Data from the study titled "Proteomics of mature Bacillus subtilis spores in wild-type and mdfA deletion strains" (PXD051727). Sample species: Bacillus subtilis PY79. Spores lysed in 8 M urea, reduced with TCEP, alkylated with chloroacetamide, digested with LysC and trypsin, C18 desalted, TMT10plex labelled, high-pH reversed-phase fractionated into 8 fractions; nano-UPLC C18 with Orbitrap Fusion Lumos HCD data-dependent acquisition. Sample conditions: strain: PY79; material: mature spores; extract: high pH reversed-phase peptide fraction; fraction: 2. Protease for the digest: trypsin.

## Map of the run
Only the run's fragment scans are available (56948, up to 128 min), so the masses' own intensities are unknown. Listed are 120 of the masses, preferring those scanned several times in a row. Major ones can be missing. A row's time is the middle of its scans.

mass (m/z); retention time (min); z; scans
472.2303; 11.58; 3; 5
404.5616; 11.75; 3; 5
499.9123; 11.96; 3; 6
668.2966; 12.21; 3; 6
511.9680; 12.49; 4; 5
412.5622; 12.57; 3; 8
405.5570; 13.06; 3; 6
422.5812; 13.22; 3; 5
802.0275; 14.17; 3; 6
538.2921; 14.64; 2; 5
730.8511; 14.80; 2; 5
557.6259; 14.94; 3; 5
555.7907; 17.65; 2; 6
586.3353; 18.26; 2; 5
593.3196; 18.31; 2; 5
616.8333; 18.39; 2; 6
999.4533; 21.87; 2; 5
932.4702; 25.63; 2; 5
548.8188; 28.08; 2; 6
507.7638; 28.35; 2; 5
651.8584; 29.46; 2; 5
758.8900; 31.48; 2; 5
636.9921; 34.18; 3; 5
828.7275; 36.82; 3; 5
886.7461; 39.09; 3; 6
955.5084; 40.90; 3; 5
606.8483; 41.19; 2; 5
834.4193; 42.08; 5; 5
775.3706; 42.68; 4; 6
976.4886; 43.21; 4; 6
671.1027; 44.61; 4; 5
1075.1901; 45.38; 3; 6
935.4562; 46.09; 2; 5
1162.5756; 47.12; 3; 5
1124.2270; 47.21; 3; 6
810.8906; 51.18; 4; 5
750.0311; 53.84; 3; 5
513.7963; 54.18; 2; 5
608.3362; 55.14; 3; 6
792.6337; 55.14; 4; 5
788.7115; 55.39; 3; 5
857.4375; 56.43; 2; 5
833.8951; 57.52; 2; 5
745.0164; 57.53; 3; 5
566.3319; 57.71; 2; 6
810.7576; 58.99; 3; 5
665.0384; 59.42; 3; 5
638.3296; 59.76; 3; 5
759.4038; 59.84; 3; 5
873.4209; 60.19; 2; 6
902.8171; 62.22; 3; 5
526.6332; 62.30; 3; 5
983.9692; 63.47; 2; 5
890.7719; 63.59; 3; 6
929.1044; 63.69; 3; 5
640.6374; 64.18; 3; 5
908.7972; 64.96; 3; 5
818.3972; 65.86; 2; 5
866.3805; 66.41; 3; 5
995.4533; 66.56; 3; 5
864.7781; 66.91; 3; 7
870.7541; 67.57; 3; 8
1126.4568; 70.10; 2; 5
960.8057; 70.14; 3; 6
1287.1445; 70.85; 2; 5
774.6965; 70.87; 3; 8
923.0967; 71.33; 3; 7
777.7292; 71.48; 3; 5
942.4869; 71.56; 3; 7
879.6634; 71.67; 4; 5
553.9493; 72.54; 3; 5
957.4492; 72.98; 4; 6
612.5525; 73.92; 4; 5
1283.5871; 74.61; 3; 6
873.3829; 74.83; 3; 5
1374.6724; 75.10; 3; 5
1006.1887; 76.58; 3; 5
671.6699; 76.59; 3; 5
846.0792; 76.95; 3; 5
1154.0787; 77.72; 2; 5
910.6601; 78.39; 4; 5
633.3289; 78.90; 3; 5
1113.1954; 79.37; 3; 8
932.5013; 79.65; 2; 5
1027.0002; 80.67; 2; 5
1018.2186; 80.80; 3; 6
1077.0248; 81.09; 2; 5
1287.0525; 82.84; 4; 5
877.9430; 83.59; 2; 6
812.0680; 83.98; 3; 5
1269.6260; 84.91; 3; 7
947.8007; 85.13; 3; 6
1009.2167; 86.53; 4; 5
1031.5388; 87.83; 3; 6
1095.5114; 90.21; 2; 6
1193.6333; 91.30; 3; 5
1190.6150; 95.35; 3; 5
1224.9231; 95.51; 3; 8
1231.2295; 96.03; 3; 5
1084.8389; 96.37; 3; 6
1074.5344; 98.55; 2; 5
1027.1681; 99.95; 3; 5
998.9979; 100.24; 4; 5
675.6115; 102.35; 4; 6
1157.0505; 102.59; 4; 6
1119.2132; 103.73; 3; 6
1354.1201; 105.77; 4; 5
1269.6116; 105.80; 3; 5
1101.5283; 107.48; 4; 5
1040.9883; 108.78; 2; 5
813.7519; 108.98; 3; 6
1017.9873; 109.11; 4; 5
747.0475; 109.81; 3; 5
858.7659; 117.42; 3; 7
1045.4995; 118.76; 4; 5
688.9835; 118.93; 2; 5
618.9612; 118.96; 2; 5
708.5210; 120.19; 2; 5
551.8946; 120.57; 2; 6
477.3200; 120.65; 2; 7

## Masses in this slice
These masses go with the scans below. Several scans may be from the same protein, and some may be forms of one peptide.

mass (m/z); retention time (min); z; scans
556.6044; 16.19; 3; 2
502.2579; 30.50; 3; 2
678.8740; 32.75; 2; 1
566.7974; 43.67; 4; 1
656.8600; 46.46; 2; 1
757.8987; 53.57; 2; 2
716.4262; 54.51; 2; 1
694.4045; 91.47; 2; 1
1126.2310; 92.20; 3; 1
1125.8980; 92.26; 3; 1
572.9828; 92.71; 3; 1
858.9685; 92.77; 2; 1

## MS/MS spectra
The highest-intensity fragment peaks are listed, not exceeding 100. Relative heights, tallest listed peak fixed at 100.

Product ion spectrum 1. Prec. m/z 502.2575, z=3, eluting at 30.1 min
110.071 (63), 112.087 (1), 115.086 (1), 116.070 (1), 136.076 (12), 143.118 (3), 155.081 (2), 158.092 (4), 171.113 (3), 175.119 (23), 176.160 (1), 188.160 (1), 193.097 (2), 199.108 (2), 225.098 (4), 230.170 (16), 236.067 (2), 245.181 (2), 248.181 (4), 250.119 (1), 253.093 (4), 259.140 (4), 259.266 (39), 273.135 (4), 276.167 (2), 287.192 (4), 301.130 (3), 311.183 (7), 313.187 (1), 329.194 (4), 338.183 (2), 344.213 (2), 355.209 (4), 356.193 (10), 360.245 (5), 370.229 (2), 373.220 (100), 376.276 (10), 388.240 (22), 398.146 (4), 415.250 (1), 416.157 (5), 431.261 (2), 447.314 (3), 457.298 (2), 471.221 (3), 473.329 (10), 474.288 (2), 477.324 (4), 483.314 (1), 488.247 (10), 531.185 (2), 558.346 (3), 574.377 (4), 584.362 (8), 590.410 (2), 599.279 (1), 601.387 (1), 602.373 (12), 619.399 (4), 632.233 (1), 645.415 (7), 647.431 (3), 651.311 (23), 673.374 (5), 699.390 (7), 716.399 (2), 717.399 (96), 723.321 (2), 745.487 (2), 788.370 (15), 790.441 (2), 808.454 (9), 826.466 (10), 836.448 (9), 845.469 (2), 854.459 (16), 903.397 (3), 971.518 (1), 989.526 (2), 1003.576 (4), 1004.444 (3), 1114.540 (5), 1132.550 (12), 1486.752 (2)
Ions assigned: 175.12 = y1 +R, 276.17 = y2 +T, 373.22 = y3 +P, 488.25 = y4 +D, 651.31 = y5 +Y, 788.37 = y6 +H, 903.40 = y7 +D, 1004.44 = y8 +T, 287.19 = b1 +(+229.16)-G, 388.24 = b2 +T, 602.37 = b4 +LT, 717.40 = b5 +D, 854.46 = b6 +H, 1132.55 = b8 +YD, 158.09 = y1-NH3, 259.14 = y2-NH3, 355.21 = y3-H2O, 356.19 = y3-NH3, 471.22 = y4-NH3, 370.23 = b2-H2O, 483.31 = b3-H2O, 584.36 = b4-H2O, 699.39 = b5-H2O, 836.45 = b6-H2O, 1114.54 = b8-H2O, 360.25 = a2, 473.33 = a3, 574.38 = a4, 826.47 = a6, 171.11 = internal PT-CO, 199.11 = internal PT, 225.10 = internal DH-CO, 253.09 = internal DH, 273.14 = internal HY-CO, 301.13 = internal HY, 416.16 = internal DHY, 531.19 = internal DHYD, 110.07 = immonium H, 112.09 = immonium R-NH3, 136.08 = immonium Y, 230.17 = whole tag
ID: (+229.16)-GTLTDHYDPTR
Reliability: 0.99
From: Putative membrane protease YugP (yugP, O05248)

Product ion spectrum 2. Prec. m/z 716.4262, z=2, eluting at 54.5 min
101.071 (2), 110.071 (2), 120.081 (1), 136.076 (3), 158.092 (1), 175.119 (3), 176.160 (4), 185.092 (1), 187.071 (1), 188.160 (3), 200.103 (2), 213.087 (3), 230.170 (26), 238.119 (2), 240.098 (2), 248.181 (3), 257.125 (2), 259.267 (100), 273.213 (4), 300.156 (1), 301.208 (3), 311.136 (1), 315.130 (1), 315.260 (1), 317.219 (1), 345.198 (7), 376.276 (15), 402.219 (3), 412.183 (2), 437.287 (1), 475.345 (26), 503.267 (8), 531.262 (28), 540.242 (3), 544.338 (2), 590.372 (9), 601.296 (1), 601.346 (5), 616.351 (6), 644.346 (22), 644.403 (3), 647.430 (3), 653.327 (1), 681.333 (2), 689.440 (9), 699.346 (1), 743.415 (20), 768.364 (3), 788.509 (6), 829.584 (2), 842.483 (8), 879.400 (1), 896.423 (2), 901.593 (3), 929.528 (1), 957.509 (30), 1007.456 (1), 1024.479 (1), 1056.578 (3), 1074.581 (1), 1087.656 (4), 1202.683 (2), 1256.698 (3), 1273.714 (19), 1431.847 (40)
Ions assigned: 376.28 = y1 +K(+229.16), 475.35 = y2 +V, 590.37 = y3 +D, 689.44 = y4 +V, 788.51 = y5 +V, 901.59 = y6 +I, 1087.66 = y8 +GE, 544.34 = y8++, 345.20 = b1 +(+229.16)-D, 402.22 = b2 +G, 531.26 = b3 +E, 644.35 = b4 +I, 743.42 = b5 +V, 842.48 = b6 +V, 957.51 = b7 +D, 1056.58 = b8 +V, 503.27 = a3, 616.35 = a4, 1431.85 = prec, 187.07 = internal GE, 300.16 = internal GEI, 230.17 = whole tag
ID: (+229.16)-DGEIVVDVK(+229.16)
Reliability: 0.99
From: Uncharacterized protein YpqA (ypqA, P50836)

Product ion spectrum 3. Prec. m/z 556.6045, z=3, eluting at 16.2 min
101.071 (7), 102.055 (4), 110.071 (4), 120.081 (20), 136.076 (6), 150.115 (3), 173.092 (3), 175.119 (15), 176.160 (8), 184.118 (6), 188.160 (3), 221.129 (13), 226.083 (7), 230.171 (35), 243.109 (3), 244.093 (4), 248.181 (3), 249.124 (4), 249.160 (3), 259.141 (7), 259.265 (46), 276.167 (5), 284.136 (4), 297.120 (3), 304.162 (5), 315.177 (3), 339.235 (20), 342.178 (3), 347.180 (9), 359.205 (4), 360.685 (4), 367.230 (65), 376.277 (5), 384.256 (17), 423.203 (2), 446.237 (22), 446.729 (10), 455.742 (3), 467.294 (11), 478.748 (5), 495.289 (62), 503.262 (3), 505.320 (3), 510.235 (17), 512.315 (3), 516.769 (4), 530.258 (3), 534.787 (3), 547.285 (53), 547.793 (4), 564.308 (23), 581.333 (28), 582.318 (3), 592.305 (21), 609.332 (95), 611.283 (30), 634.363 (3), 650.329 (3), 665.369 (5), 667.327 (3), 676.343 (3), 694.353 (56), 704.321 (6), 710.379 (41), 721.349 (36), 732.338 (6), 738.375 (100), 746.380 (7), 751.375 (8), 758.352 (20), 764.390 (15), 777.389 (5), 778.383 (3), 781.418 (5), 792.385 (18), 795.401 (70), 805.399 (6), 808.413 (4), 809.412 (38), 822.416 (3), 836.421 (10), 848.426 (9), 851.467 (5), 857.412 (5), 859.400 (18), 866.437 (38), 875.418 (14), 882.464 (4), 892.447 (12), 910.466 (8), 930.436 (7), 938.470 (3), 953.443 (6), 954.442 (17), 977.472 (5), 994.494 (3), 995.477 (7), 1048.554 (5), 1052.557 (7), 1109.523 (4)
Ions assigned: 175.12 = y1 +R, 276.17 = y2 +T, 423.20 = y3 +M(+15.99), 510.24 = y4 +S, 611.28 = y5 +T, 758.35 = y6 +F, 859.40 = y7 +T, 930.44 = y8 +A, 367.23 = b1 +(+229.16)-H, 184.12 = b1++, 495.29 = b2 +Q, 609.33 = b3 +N, 738.38 = b4 +E, 809.41 = b5 +A, 910.47 = b6 +T, 259.14 = y2-NH3, 359.21 = y3-CH4SO, 446.24 = y4-CH4SO, 547.29 = y5-CH4SO, 694.35 = y6-CH4SO, 795.40 = y7-CH4SO, 866.44 = y8-CH4SO, 995.48 = y9-CH4SO, 1109.52 = y10-CH4SO, 592.31 = b3-NH3, 721.35 = b4-NH3, 360.69 = b4-H2O++, 792.39 = b5-NH3, 892.45 = b6-H2O, 446.73 = b6-H2O++, 339.24 = a1, 467.29 = a2, 581.33 = a3, 710.38 = a4, 781.42 = a5, 882.46 = a6, 173.09 = internal AT, 221.13 = internal TF-CO, 226.08 = internal NE-H2O, 243.11 = internal QN, 244.09 = internal NE, 249.12 = internal TF, 101.07 = immonium Q, 102.06 = immonium E, 110.07 = immonium H, 120.08 = immonium F, 230.17 = whole tag
ID: (+229.16)-HQNEATFTSM(+15.99)TR
Reliability: 0.99
From: Uncharacterized protein YpqA (ypqA, P50836)

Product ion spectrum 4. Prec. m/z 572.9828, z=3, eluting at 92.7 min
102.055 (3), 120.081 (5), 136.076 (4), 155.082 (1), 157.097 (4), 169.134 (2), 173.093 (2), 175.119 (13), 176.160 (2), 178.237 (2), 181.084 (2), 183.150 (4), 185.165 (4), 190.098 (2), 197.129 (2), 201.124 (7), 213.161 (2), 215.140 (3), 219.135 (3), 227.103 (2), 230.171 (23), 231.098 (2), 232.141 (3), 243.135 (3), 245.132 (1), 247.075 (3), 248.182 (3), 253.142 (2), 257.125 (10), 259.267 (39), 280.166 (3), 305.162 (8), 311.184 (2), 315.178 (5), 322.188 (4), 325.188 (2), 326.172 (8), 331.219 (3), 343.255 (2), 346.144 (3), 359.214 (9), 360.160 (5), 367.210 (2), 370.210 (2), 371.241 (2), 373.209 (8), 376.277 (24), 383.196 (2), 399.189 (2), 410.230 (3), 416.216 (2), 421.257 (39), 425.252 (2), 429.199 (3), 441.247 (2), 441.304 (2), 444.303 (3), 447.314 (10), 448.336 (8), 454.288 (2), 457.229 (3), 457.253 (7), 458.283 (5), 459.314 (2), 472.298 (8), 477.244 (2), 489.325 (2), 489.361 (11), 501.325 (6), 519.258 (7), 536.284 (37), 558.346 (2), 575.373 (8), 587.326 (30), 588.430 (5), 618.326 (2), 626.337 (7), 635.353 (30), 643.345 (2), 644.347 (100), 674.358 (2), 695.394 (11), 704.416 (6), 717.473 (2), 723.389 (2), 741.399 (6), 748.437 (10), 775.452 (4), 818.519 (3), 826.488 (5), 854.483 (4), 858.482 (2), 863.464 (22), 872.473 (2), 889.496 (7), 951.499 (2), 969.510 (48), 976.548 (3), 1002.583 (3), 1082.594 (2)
Ions assigned: 175.12 = y1 +R, 322.19 = y2 +F, 421.26 = y3 +V, 536.28 = y4 +N(+0.98), 635.35 = y5 +V, 748.44 = y6 +I, 863.46 = y7 +D, 976.55 = y8 +I, 359.21 = b1 +(+229.16)-E, 472.30 = b2 +I, 587.33 = b3 +D, 644.35 = b4 +G, 741.40 = b5 +P, 854.48 = b6 +I, 969.51 = b7 +D, 1082.59 = b8 +I, 305.16 = y2-NH3, 519.26 = y4-NH3, 618.33 = y5-NH3, 454.29 = b2-H2O, 626.34 = b4-H2O, 723.39 = b5-H2O, 951.50 = b7-H2O, 331.22 = a1, 444.30 = a2, 826.49 = a6, 155.08 = internal GP, 185.17 = internal IV-CO, 213.16 = internal IV, 326.17 = internal PID, 383.20 = internal IDGP, 102.06 = immonium E, 120.08 = immonium F, 230.17 = whole tag
ID: (+229.16)-EIDGPIDIVN(+0.98)VFR
Reliability: 0.99
From: Uncharacterized protein YneT (yneT, Q45065)

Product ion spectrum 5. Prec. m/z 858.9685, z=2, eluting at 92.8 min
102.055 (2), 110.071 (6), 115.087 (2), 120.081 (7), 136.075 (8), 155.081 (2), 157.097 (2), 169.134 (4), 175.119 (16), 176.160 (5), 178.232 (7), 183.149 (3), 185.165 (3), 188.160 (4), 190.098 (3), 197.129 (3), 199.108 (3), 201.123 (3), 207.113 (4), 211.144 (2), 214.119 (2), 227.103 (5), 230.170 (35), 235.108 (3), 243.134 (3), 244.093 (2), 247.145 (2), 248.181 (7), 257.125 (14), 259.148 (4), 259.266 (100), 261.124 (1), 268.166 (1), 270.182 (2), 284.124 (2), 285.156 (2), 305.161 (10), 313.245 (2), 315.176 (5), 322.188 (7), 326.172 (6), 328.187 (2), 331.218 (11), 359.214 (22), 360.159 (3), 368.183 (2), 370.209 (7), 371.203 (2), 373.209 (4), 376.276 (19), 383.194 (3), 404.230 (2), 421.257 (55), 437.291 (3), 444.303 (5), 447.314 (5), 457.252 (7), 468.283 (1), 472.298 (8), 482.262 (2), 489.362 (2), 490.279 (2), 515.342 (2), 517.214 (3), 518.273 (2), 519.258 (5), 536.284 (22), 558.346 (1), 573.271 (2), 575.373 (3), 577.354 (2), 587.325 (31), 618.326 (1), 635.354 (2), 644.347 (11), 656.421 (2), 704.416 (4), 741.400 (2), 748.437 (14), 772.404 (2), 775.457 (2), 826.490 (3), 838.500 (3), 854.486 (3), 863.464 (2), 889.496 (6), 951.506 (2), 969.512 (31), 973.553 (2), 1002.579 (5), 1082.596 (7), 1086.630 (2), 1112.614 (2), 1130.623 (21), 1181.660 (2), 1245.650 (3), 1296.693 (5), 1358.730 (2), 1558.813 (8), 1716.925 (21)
The same neutral mass as scan 4, in a different charge state and at about the same time. Recurring here: that scan's b8, y1, y2, y3, y4, y5, y6 and y7.
Ions assigned: 175.12 = y1 +R, 322.19 = y2 +F, 421.26 = y3 +V, 536.28 = y4 +N(+0.98), 635.35 = y5 +V, 748.44 = y6 +I, 863.46 = y7 +D, 1130.62 = y10 +GPI, 1245.65 = y11 +D, 1358.73 = y12 +I, 359.21 = b1 +(+229.16)-E, 472.30 = b2 +I, 587.33 = b3 +D, 644.35 = b4 +G, 741.40 = b5 +P, 854.49 = b6 +I, 969.51 = b7 +D, 1082.60 = b8 +I, 1181.66 = b9 +V, 1296.69 = b10 +N(+0.98), 305.16 = y2-NH3, 404.23 = y3-NH3, 518.27 = y4-H2O, 519.26 = y4-NH3, 618.33 = y5-NH3, 1112.61 = y10-H2O, 951.51 = b7-H2O, 331.22 = a1, 444.30 = a2, 826.49 = a6, 155.08 = internal GP, 183.15 = internal PI-CO, 211.14 = internal PI, 247.15 = internal VF, 268.17 = internal GPI, 326.17 = internal PID, 328.19 = internal DIV, 383.19 = internal IDGP, 102.06 = immonium E, 120.08 = immonium F, 230.17 = whole tag
ID: (+229.16)-EIDGPIDIVN(+0.98)VFR
Reliability: 0.99
From: Uncharacterized protein YneT (yneT, Q45065)

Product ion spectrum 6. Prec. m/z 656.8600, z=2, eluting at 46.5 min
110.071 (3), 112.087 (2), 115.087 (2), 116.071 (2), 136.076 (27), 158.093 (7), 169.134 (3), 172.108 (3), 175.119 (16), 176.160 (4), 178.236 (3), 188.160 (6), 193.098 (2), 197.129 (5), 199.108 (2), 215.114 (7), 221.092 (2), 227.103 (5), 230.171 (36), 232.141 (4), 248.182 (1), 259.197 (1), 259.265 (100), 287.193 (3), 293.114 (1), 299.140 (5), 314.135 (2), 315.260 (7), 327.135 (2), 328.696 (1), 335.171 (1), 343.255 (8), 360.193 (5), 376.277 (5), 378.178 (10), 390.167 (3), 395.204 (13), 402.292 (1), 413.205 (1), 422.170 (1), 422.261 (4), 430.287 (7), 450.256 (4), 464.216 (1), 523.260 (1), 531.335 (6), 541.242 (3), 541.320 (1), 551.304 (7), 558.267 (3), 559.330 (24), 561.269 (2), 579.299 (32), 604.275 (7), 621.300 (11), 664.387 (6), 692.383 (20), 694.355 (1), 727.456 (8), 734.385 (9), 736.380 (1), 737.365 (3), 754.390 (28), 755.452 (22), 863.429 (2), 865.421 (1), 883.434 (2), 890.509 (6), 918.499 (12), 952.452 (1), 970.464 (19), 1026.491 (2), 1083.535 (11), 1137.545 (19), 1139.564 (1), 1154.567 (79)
Ions assigned: 175.12 = y1 +R, 232.14 = y2 +G, 395.20 = y3 +Y, 558.27 = y4 +Y, 754.39 = y6 +PV, 883.43 = y7 +E, 970.46 = y8 +S, 343.26 = b1 +(+229.16)-L, 430.29 = b2 +S, 559.33 = b3 +E, 755.45 = b5 +PV, 158.09 = y1-NH3, 215.11 = y2-NH3, 378.18 = y3-NH3, 541.24 = y4-NH3, 737.37 = y6-NH3, 865.42 = y7-H2O, 952.45 = y8-H2O, 541.32 = b3-H2O, 315.26 = a1, 402.29 = a2, 531.34 = a3, 727.46 = a5, 314.14 = internal SEP, 360.19 = internal PVY, 413.21 = internal SEPV, 112.09 = immonium R-NH3, 136.08 = immonium Y, 230.17 = whole tag
ID: (+229.16)-LSEPVYYGR
Reliability: 0.99
From: Putative membrane protease YugP (yugP, O05248)
Probably co-isolated: (+229.16)-GYEIPEYGR (2+, m/z 656.84): 450.26 = b2, 579.30 = b3, 621.30 = y5, 692.38 = b4, 734.39 = y6, 863.43 = y7, 1026.49 = y8

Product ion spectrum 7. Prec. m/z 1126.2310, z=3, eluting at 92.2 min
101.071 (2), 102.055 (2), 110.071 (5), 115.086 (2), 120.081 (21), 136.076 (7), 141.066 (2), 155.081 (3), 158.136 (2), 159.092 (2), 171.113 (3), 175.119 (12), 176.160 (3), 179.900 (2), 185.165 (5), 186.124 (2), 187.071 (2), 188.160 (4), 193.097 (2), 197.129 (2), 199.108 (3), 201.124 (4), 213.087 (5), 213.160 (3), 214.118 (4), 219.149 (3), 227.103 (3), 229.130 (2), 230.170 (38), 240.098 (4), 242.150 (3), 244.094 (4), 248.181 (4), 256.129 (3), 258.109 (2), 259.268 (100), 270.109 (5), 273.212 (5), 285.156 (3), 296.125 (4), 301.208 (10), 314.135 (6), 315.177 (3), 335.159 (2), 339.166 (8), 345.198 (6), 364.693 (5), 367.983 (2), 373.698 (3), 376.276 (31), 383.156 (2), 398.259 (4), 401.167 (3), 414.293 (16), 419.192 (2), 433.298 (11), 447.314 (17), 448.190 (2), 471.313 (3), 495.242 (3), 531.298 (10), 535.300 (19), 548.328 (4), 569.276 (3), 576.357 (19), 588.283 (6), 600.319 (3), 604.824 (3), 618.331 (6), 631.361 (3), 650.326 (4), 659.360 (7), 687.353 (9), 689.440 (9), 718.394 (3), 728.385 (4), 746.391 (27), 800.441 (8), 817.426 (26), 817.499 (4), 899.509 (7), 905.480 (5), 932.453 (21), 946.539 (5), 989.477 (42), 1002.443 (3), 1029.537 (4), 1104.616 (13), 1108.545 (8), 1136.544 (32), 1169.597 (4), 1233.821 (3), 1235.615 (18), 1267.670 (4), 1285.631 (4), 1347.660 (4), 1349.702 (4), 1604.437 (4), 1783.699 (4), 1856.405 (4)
Ions assigned: 376.28 = y1 +K(+229.16), 447.31 = y2 +A, 576.36 = y3 +E, 689.44 = y4 +I, 817.50 = y5 +Q, 946.54 = y6 +E, 1104.62 = y8 +GT, 1267.67 = y9 +Y, 301.21 = b1 +(+229.16)-A, 531.30 = b3 +TE, 618.33 = b4 +S, 746.39 = b5 +Q, 817.43 = b6 +A, 932.45 = b7 +N(+0.98), 989.48 = b8 +G, 1136.54 = b9 +F, 1235.62 = b10 +V, 600.32 = b4-H2O, 728.39 = b5-H2O, 273.21 = a1, 718.39 = a5, 1108.55 = a9, 171.11 = internal PT-CO, 185.17 = internal VI-CO, 187.07 = internal AN(+0.98), 199.11 = internal PT, 213.09 = internal DP, 213.16 = internal VI, 240.10 = internal EQ-H2O, 242.15 = internal QI, 244.09 = internal AN(+0.98)G, 258.11 = internal EQ, 296.13 = internal DPT-H2O, 314.14 = internal DPT, 401.17 = internal PTDS, 419.19 = internal N(+0.98)GFV, 101.07 = immonium Q, 102.06 = immonium E, 120.08 = immonium F, 136.08 = immonium Y, 230.17 = whole tag
ID: (+229.16)-ATESQAN(+0.98)GFVIVFDPTDSYGTEQIEAK(+229.16)
Reliability: 0.99
From: Uncharacterized protein YqgB (yqgB, P54485)

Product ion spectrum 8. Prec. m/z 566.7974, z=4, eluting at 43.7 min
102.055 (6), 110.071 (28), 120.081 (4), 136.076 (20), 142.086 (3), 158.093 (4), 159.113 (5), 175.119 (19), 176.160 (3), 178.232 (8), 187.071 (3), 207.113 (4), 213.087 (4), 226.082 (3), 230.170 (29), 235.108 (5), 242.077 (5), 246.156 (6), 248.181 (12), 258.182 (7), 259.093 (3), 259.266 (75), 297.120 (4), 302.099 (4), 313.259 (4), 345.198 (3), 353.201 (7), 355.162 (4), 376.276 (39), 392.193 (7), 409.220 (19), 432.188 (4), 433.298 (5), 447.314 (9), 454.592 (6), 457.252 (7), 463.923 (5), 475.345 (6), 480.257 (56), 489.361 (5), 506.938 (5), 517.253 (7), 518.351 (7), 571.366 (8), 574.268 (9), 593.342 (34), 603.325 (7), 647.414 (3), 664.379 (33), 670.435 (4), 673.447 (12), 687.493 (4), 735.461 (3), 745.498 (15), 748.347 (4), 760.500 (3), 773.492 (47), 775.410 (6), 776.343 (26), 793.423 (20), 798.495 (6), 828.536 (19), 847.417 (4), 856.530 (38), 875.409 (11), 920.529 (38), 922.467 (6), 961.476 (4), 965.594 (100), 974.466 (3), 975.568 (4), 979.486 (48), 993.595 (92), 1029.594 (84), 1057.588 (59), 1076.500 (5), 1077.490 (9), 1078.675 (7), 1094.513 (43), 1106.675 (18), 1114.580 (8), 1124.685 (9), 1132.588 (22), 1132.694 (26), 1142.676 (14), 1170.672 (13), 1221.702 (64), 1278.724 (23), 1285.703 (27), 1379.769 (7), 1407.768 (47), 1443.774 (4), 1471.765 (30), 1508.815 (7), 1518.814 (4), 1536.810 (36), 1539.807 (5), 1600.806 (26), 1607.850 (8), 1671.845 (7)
Ions assigned: 175.12 = y1 +R, 246.16 = y2 +A, 409.22 = y3 +Y, 480.26 = y4 +A, 593.34 = y5 +L, 664.38 = y6 +A, 793.42 = y7 +E, 922.47 = y8 +E, 979.49 = y9 +G, 1094.51 = y10 +N(+0.98), 773.49 = b3 +(+229.16)-K(+229.16)GE, 920.53 = b4 +M(+15.99), 1057.59 = b5 +H, 353.20 = b5+++, 1170.67 = b6 +L, 1285.70 = b7 +N(+0.98), 1471.77 = b9 +GE, 1600.81 = b10 +E, 1671.85 = b11 +A, 158.09 = y1-NH3, 392.19 = y3-NH3, 775.41 = y7-H2O, 961.48 = y9-H2O, 1076.50 = y10-H2O, 1077.49 = y10-NH3, 856.53 = b4-CH4SO, 993.60 = b5-CH4SO, 1106.68 = b6-CH4SO, 1221.70 = b7-CH4SO, 1278.72 = b8-CH4SO, 1407.77 = b9-CH4SO, 1536.81 = b10-CH4SO, 1607.85 = b11-CH4SO, 745.50 = a3, 1029.59 = a5, 1142.68 = a6, 1443.77 = a9, 1132.59 = prec++, 302.10 = internal N(+0.98)GE, 102.06 = immonium E, 110.07 = immonium H, 136.08 = immonium Y, 230.17 = whole tag
ID: (+229.16)-K(+229.16)GEM(+15.99)HLN(+0.98)GEEALAYAR
Reliability: 0.99
From: Polyisoprenyl-teichoic acid--peptidoglycan teichoic acid transferase TagV (tagV, P96499)

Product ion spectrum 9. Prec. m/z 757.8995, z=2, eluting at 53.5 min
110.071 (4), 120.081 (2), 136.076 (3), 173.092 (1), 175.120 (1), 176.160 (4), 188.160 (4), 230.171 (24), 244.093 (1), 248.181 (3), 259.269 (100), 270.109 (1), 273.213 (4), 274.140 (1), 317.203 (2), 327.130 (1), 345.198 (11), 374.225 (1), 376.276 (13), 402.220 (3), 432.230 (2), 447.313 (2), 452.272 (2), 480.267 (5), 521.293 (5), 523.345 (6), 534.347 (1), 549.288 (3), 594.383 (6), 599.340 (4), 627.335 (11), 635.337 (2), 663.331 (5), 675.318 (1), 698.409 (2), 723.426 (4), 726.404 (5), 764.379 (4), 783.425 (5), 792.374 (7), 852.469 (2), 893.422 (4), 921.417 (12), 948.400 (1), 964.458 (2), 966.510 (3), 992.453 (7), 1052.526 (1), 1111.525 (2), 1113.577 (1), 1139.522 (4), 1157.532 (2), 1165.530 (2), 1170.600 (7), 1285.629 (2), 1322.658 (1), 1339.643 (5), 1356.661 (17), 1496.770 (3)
Ions assigned: 376.28 = y1 +K(+229.16), 523.35 = y2 +F, 594.38 = y3 +A, 723.43 = y4 +E, 852.47 = y5 +E, 966.51 = y6 +N, 1113.58 = y7 +F, 1170.60 = y8 +G, 345.20 = b1 +(+229.16)-D, 402.22 = b2 +G, 549.29 = b3 +F, 663.33 = b4 +N, 792.37 = b5 +E, 921.42 = b6 +E, 992.45 = b7 +A, 1139.52 = b8 +F, 317.20 = a1, 374.23 = a2, 521.29 = a3, 635.34 = a4, 764.38 = a5, 893.42 = a6, 964.46 = a7, 1111.53 = a8, 120.08 = immonium F, 230.17 = whole tag
ID: (+229.16)-DGFNEEAFK(+229.16)
Reliability: 0.99
From: Putative antitoxin YutD (yutD, O32127)

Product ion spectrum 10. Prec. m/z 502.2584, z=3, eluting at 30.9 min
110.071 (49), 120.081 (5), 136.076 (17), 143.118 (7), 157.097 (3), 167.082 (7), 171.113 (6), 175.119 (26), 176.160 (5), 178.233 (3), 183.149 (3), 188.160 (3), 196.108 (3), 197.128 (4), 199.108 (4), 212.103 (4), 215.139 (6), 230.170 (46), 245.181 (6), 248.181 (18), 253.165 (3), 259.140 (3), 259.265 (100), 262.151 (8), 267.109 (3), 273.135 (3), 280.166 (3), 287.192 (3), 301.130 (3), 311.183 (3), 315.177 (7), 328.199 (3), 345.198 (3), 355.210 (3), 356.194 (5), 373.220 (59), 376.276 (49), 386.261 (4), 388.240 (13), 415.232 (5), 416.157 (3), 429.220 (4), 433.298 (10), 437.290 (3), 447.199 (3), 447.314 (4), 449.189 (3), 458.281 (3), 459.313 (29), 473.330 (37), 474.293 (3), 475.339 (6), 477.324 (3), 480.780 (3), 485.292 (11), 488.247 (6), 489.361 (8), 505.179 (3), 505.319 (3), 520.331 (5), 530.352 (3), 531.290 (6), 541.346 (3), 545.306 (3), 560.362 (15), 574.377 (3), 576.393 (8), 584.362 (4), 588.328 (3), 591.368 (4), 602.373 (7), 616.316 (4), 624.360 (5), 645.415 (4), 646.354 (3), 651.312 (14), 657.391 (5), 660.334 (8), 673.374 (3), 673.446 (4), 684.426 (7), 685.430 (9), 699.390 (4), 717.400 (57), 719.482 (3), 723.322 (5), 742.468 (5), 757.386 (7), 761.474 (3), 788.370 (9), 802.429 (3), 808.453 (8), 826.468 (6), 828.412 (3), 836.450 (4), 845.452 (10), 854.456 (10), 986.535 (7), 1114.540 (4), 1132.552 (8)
The same precursor as scan 1. Shared peaks include that scan's b5, b6, b8, y1, y3, y4, y5 and y6.
Ions assigned: 175.12 = y1 +R, 373.22 = y3 +PT, 488.25 = y4 +D, 651.31 = y5 +Y, 788.37 = y6 +H, 287.19 = b1 +(+229.16)-G, 388.24 = b2 +T, 602.37 = b4 +LT, 717.40 = b5 +D, 854.46 = b6 +H, 1132.55 = b8 +YD, 259.14 = y2-NH3, 355.21 = y3-H2O, 356.19 = y3-NH3, 584.36 = b4-H2O, 699.39 = b5-H2O, 836.45 = b6-H2O, 1114.54 = b8-H2O, 473.33 = a3, 574.38 = a4, 826.47 = a6, 416.16 = internal DHY, 110.07 = immonium H, 136.08 = immonium Y, 230.17 = whole tag
ID: (+229.16)-GTLTDHYDPTR
Reliability: 0.99
From: Putative membrane protease YugP (yugP, O05248)

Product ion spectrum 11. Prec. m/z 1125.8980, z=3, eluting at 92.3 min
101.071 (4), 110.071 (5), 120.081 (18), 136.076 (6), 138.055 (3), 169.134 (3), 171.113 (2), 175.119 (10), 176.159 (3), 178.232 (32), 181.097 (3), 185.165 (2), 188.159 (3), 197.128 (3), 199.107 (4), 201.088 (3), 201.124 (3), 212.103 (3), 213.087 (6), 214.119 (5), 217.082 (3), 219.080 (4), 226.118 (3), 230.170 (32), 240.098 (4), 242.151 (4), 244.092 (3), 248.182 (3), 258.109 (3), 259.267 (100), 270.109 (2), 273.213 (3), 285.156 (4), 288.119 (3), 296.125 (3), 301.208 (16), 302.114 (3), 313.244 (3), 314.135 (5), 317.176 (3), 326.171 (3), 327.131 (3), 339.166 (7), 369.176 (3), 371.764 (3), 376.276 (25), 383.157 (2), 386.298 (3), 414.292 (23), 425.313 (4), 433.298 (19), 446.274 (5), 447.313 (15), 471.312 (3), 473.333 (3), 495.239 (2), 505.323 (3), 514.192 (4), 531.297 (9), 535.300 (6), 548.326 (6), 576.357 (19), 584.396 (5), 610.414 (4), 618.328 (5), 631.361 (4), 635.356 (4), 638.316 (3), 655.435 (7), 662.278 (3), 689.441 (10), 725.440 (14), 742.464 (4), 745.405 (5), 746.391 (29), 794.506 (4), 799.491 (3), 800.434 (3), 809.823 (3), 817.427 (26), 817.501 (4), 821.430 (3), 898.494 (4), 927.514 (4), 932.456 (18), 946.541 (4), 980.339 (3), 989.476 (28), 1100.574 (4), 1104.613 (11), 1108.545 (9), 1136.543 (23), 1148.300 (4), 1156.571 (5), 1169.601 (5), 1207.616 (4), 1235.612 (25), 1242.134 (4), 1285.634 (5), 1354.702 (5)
Against scan 7, the neutral mass is about 1.00 Da lighter. Shared peaks include scan 7's b6, y1, y2, y3, y4, y5, y6 and y8.
Ions assigned: 376.28 = y1 +K(+229.16), 447.31 = y2 +A, 576.36 = y3 +E, 689.44 = y4 +I, 817.50 = y5 +Q, 946.54 = y6 +E, 1104.61 = y8 +GT, 1354.70 = y10 +SY, 301.21 = b1 +(+229.16)-A, 531.30 = b3 +TE, 618.33 = b4 +S, 746.39 = b5 +Q, 817.43 = b6 +A, 799.49 = y5-H2O, 273.21 = a1, 270.11 = internal GTE-H2O, 288.12 = internal GTE, 296.13 = internal DPT-H2O, 314.14 = internal DPT, 101.07 = immonium Q, 120.08 = immonium F, 136.08 = immonium Y, 230.17 = whole tag
ID: (+229.16)-ATESQANGFVIVFDPTDSYGTEQIEAK(+229.16)
Reliability: 0.90
From: Uncharacterized protein YqgB (yqgB, P54485)

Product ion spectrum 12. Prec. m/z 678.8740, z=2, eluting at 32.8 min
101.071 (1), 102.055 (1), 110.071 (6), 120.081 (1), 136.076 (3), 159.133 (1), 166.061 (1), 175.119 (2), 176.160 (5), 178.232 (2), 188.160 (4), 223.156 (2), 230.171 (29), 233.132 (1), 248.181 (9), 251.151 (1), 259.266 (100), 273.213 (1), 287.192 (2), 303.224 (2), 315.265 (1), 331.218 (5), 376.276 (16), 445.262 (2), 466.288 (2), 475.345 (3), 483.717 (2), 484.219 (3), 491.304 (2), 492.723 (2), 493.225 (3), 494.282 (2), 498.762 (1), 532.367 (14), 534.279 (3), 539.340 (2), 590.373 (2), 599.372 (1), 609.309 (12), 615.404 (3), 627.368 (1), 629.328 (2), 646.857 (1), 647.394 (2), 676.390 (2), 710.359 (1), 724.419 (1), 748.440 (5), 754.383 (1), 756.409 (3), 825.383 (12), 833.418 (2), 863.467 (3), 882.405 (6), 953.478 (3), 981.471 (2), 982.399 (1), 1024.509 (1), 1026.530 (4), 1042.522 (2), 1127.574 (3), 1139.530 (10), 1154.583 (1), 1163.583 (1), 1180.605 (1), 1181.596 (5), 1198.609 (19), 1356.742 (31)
Ions assigned: 376.28 = y1 +K(+229.16), 475.35 = y2 +V, 532.37 = y3 +G, 647.39 = y4 +D, 748.44 = y5 +T, 863.47 = y6 +D, 1026.53 = y7 +Y, 331.22 = b1 +(+229.16)-T, 494.28 = b2 +Y, 609.31 = b3 +D, 710.36 = b4 +T, 825.38 = b5 +D, 882.41 = b6 +G, 981.47 = b7 +V, 303.22 = a1, 466.29 = a2, 953.48 = a7, 1356.74 = prec, 136.08 = immonium Y, 230.17 = whole tag
ID: (+229.16)-TYDTDGVK(+229.16)
Reliability: 0.99
From: Uncharacterized MFS-type transporter YitG (yitG, Q796Q1)

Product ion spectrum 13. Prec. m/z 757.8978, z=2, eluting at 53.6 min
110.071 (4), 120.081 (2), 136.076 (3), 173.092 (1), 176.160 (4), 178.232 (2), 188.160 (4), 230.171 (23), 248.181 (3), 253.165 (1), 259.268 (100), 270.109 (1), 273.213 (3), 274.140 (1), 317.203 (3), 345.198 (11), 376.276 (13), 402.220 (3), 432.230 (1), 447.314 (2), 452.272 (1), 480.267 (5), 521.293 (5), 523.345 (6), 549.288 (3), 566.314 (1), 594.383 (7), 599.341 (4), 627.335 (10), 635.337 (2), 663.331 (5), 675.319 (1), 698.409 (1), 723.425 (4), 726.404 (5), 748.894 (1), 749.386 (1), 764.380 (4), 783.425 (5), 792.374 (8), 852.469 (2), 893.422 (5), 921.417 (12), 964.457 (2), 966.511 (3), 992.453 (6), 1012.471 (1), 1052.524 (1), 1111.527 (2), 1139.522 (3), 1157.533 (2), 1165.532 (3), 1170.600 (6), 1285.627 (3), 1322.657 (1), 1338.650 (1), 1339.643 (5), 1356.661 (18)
The same precursor as scan 9 and at about the same time. The peaks in common include that scan's b8, y1, y2, y3, y4, y5, y6 and y8.
Ions assigned: 376.28 = y1 +K(+229.16), 523.35 = y2 +F, 594.38 = y3 +A, 723.43 = y4 +E, 852.47 = y5 +E, 966.51 = y6 +N, 1170.60 = y8 +GF, 345.20 = b1 +(+229.16)-D, 402.22 = b2 +G, 549.29 = b3 +F, 663.33 = b4 +N, 792.37 = b5 +E, 921.42 = b6 +E, 992.45 = b7 +A, 1139.52 = b8 +F, 317.20 = a1, 521.29 = a3, 635.34 = a4, 764.38 = a5, 893.42 = a6, 964.46 = a7, 1111.53 = a8, 748.89 = prec-H2O++, 749.39 = prec-NH3++, 120.08 = immonium F, 230.17 = whole tag
ID: (+229.16)-DGFNEEAFK(+229.16)
Reliability: 0.99
From: Putative antitoxin YutD (yutD, O32127)

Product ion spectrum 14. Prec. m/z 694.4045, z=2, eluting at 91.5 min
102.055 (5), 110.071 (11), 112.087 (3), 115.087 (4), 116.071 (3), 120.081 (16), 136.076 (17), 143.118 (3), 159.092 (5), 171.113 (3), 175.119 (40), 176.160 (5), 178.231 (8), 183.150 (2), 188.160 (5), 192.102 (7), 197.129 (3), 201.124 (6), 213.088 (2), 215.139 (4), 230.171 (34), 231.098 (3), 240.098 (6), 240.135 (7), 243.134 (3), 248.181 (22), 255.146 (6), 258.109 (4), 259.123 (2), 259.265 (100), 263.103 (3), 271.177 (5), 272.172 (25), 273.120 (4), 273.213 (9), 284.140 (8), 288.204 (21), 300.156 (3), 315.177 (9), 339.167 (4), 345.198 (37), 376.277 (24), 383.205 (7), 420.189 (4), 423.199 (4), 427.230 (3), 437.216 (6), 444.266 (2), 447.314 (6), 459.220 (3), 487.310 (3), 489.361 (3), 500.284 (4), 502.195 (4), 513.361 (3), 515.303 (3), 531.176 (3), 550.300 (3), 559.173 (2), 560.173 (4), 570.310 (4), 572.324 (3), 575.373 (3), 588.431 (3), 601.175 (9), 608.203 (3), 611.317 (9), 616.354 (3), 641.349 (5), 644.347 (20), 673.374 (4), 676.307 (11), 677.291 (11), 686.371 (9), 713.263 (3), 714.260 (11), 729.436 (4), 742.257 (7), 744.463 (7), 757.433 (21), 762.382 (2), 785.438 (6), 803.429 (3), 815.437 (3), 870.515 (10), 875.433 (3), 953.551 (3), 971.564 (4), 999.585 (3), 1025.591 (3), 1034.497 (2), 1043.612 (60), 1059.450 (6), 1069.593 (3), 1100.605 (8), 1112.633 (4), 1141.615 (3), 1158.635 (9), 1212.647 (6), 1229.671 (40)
Ions assigned: 175.12 = y1 +R, 288.20 = y2 +L, 744.46 = y6, 1043.61 = y9 +GLE, 345.20 = b1 +(+229.16)-N(+0.98), 515.30 = b3 +GL, 644.35 = b4 +E, 757.43 = b5 +L, 870.52 = b6 +L, 971.56 = b7 +T, 1100.61 = b8 +E, 271.18 = y2-NH3, 500.28 = y4-H2O, 953.55 = b7-H2O, 487.31 = a3, 616.35 = a4, 729.44 = a5, 300.16 = internal GLE, 102.06 = immonium E, 112.09 = immonium R-NH3, 230.17 = whole tag
ID: (+229.16)-N(+0.98)GLELLTELR
Reliability: 0.99
From: Transcriptional regulatory protein MalR (malR, O05251)

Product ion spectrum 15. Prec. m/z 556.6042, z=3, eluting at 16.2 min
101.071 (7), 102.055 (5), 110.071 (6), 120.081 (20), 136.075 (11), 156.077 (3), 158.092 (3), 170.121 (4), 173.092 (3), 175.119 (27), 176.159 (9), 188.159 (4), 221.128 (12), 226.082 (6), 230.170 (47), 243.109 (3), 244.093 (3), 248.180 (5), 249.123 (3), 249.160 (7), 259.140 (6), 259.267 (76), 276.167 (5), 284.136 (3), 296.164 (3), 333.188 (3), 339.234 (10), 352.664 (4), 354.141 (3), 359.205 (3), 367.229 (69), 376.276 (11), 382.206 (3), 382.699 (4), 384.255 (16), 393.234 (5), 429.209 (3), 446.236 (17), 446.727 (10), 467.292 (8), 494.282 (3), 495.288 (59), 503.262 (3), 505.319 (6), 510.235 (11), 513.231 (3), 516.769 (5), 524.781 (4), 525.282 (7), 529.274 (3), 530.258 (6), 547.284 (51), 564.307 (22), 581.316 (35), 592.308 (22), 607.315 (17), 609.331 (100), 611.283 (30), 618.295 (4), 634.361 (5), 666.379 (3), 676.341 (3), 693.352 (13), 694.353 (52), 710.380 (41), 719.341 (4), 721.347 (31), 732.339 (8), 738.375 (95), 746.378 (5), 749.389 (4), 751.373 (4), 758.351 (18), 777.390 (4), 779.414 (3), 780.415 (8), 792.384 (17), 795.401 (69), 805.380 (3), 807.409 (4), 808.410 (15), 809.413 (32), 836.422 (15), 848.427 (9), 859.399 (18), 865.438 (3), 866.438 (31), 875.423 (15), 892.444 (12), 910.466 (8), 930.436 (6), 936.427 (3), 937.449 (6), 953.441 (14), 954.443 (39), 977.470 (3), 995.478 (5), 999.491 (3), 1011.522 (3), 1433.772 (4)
The same precursor as scan 3 and at about the same time. The peaks in common include scan 3's b6, y1, y2, y4, y5, y6, y7 and y8.
Ions assigned: 175.12 = y1 +R, 276.17 = y2 +T, 510.24 = y4 +SM(+15.99), 611.28 = y5 +T, 758.35 = y6 +F, 859.40 = y7 +T, 930.44 = y8 +A, 367.23 = b1 +(+229.16)-H, 495.29 = b2 +Q, 609.33 = b3 +N, 738.38 = b4 +E, 809.41 = b5 +A, 910.47 = b6 +T, 158.09 = y1-NH3, 259.14 = y2-NH3, 359.21 = y3-CH4SO, 446.24 = y4-CH4SO, 547.28 = y5-CH4SO, 694.35 = y6-CH4SO, 795.40 = y7-CH4SO, 866.44 = y8-CH4SO, 995.48 = y9-CH4SO, 592.31 = b3-NH3, 296.16 = b3-H2O++, 721.35 = b4-NH3, 792.38 = b5-NH3, 892.44 = b6-H2O, 446.73 = b6-H2O++, 339.23 = a1, 467.29 = a2, 710.38 = a4, 173.09 = internal AT, 221.13 = internal TF-CO, 226.08 = internal NE-H2O, 243.11 = internal QN, 244.09 = internal NE, 249.12 = internal TF, 101.07 = immonium Q, 102.06 = immonium E, 110.07 = immonium H, 120.08 = immonium F, 230.17 = whole tag
ID: (+229.16)-HQNEATFTSM(+15.99)TR
Reliability: 0.99
From: Uncharacterized protein YpqA (ypqA, P50836)

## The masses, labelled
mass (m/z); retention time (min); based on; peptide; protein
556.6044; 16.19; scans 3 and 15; (+229.16)-HQNEATFTSM(+15.99)TR; ypqA
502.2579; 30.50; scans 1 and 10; (+229.16)-GTLTDHYDPTR; yugP
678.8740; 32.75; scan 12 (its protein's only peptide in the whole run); (+229.16)-TYDTDGVK(+229.16); yitG (rests on one peptide)
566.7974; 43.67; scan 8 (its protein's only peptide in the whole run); (+229.16)-K(+229.16)GEM(+15.99)HLN(+0.98)GEEALAYAR; tagV (rests on one peptide)
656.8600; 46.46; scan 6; (+229.16)-LSEPVYYGR; yugP
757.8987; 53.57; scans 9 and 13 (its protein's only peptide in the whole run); (+229.16)-DGFNEEAFK(+229.16); yutD (rests on one peptide)
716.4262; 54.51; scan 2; (+229.16)-DGEIVVDVK(+229.16); ypqA
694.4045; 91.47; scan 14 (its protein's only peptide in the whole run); (+229.16)-N(+0.98)GLELLTELR; malR (rests on one peptide)
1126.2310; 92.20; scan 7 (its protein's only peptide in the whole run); (+229.16)-ATESQAN(+0.98)GFVIVFDPTDSYGTEQIEAK(+229.16); yqgB (rests on one peptide)
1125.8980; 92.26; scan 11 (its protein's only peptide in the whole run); (+229.16)-ATESQANGFVIVFDPTDSYGTEQIEAK(+229.16); yqgB (rests on one peptide)
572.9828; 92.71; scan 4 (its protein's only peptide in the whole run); (+229.16)-EIDGPIDIVN(+0.98)VFR; yneT (rests on one peptide)
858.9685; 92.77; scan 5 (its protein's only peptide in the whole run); (+229.16)-EIDGPIDIVN(+0.98)VFR; yneT (rests on one peptide)

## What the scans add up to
- Scans 1, 6 and 10: 2 peptides of Putative membrane protease YugP (yugP, O05248). These scans cover residues 62-72 and 77-85 of its 225 residues.
- Scans 2, 3 and 15: 2 peptides of Uncharacterized protein YpqA (ypqA, P50836). These scans cover residues 74-82 and 96-107 of its 139 residues.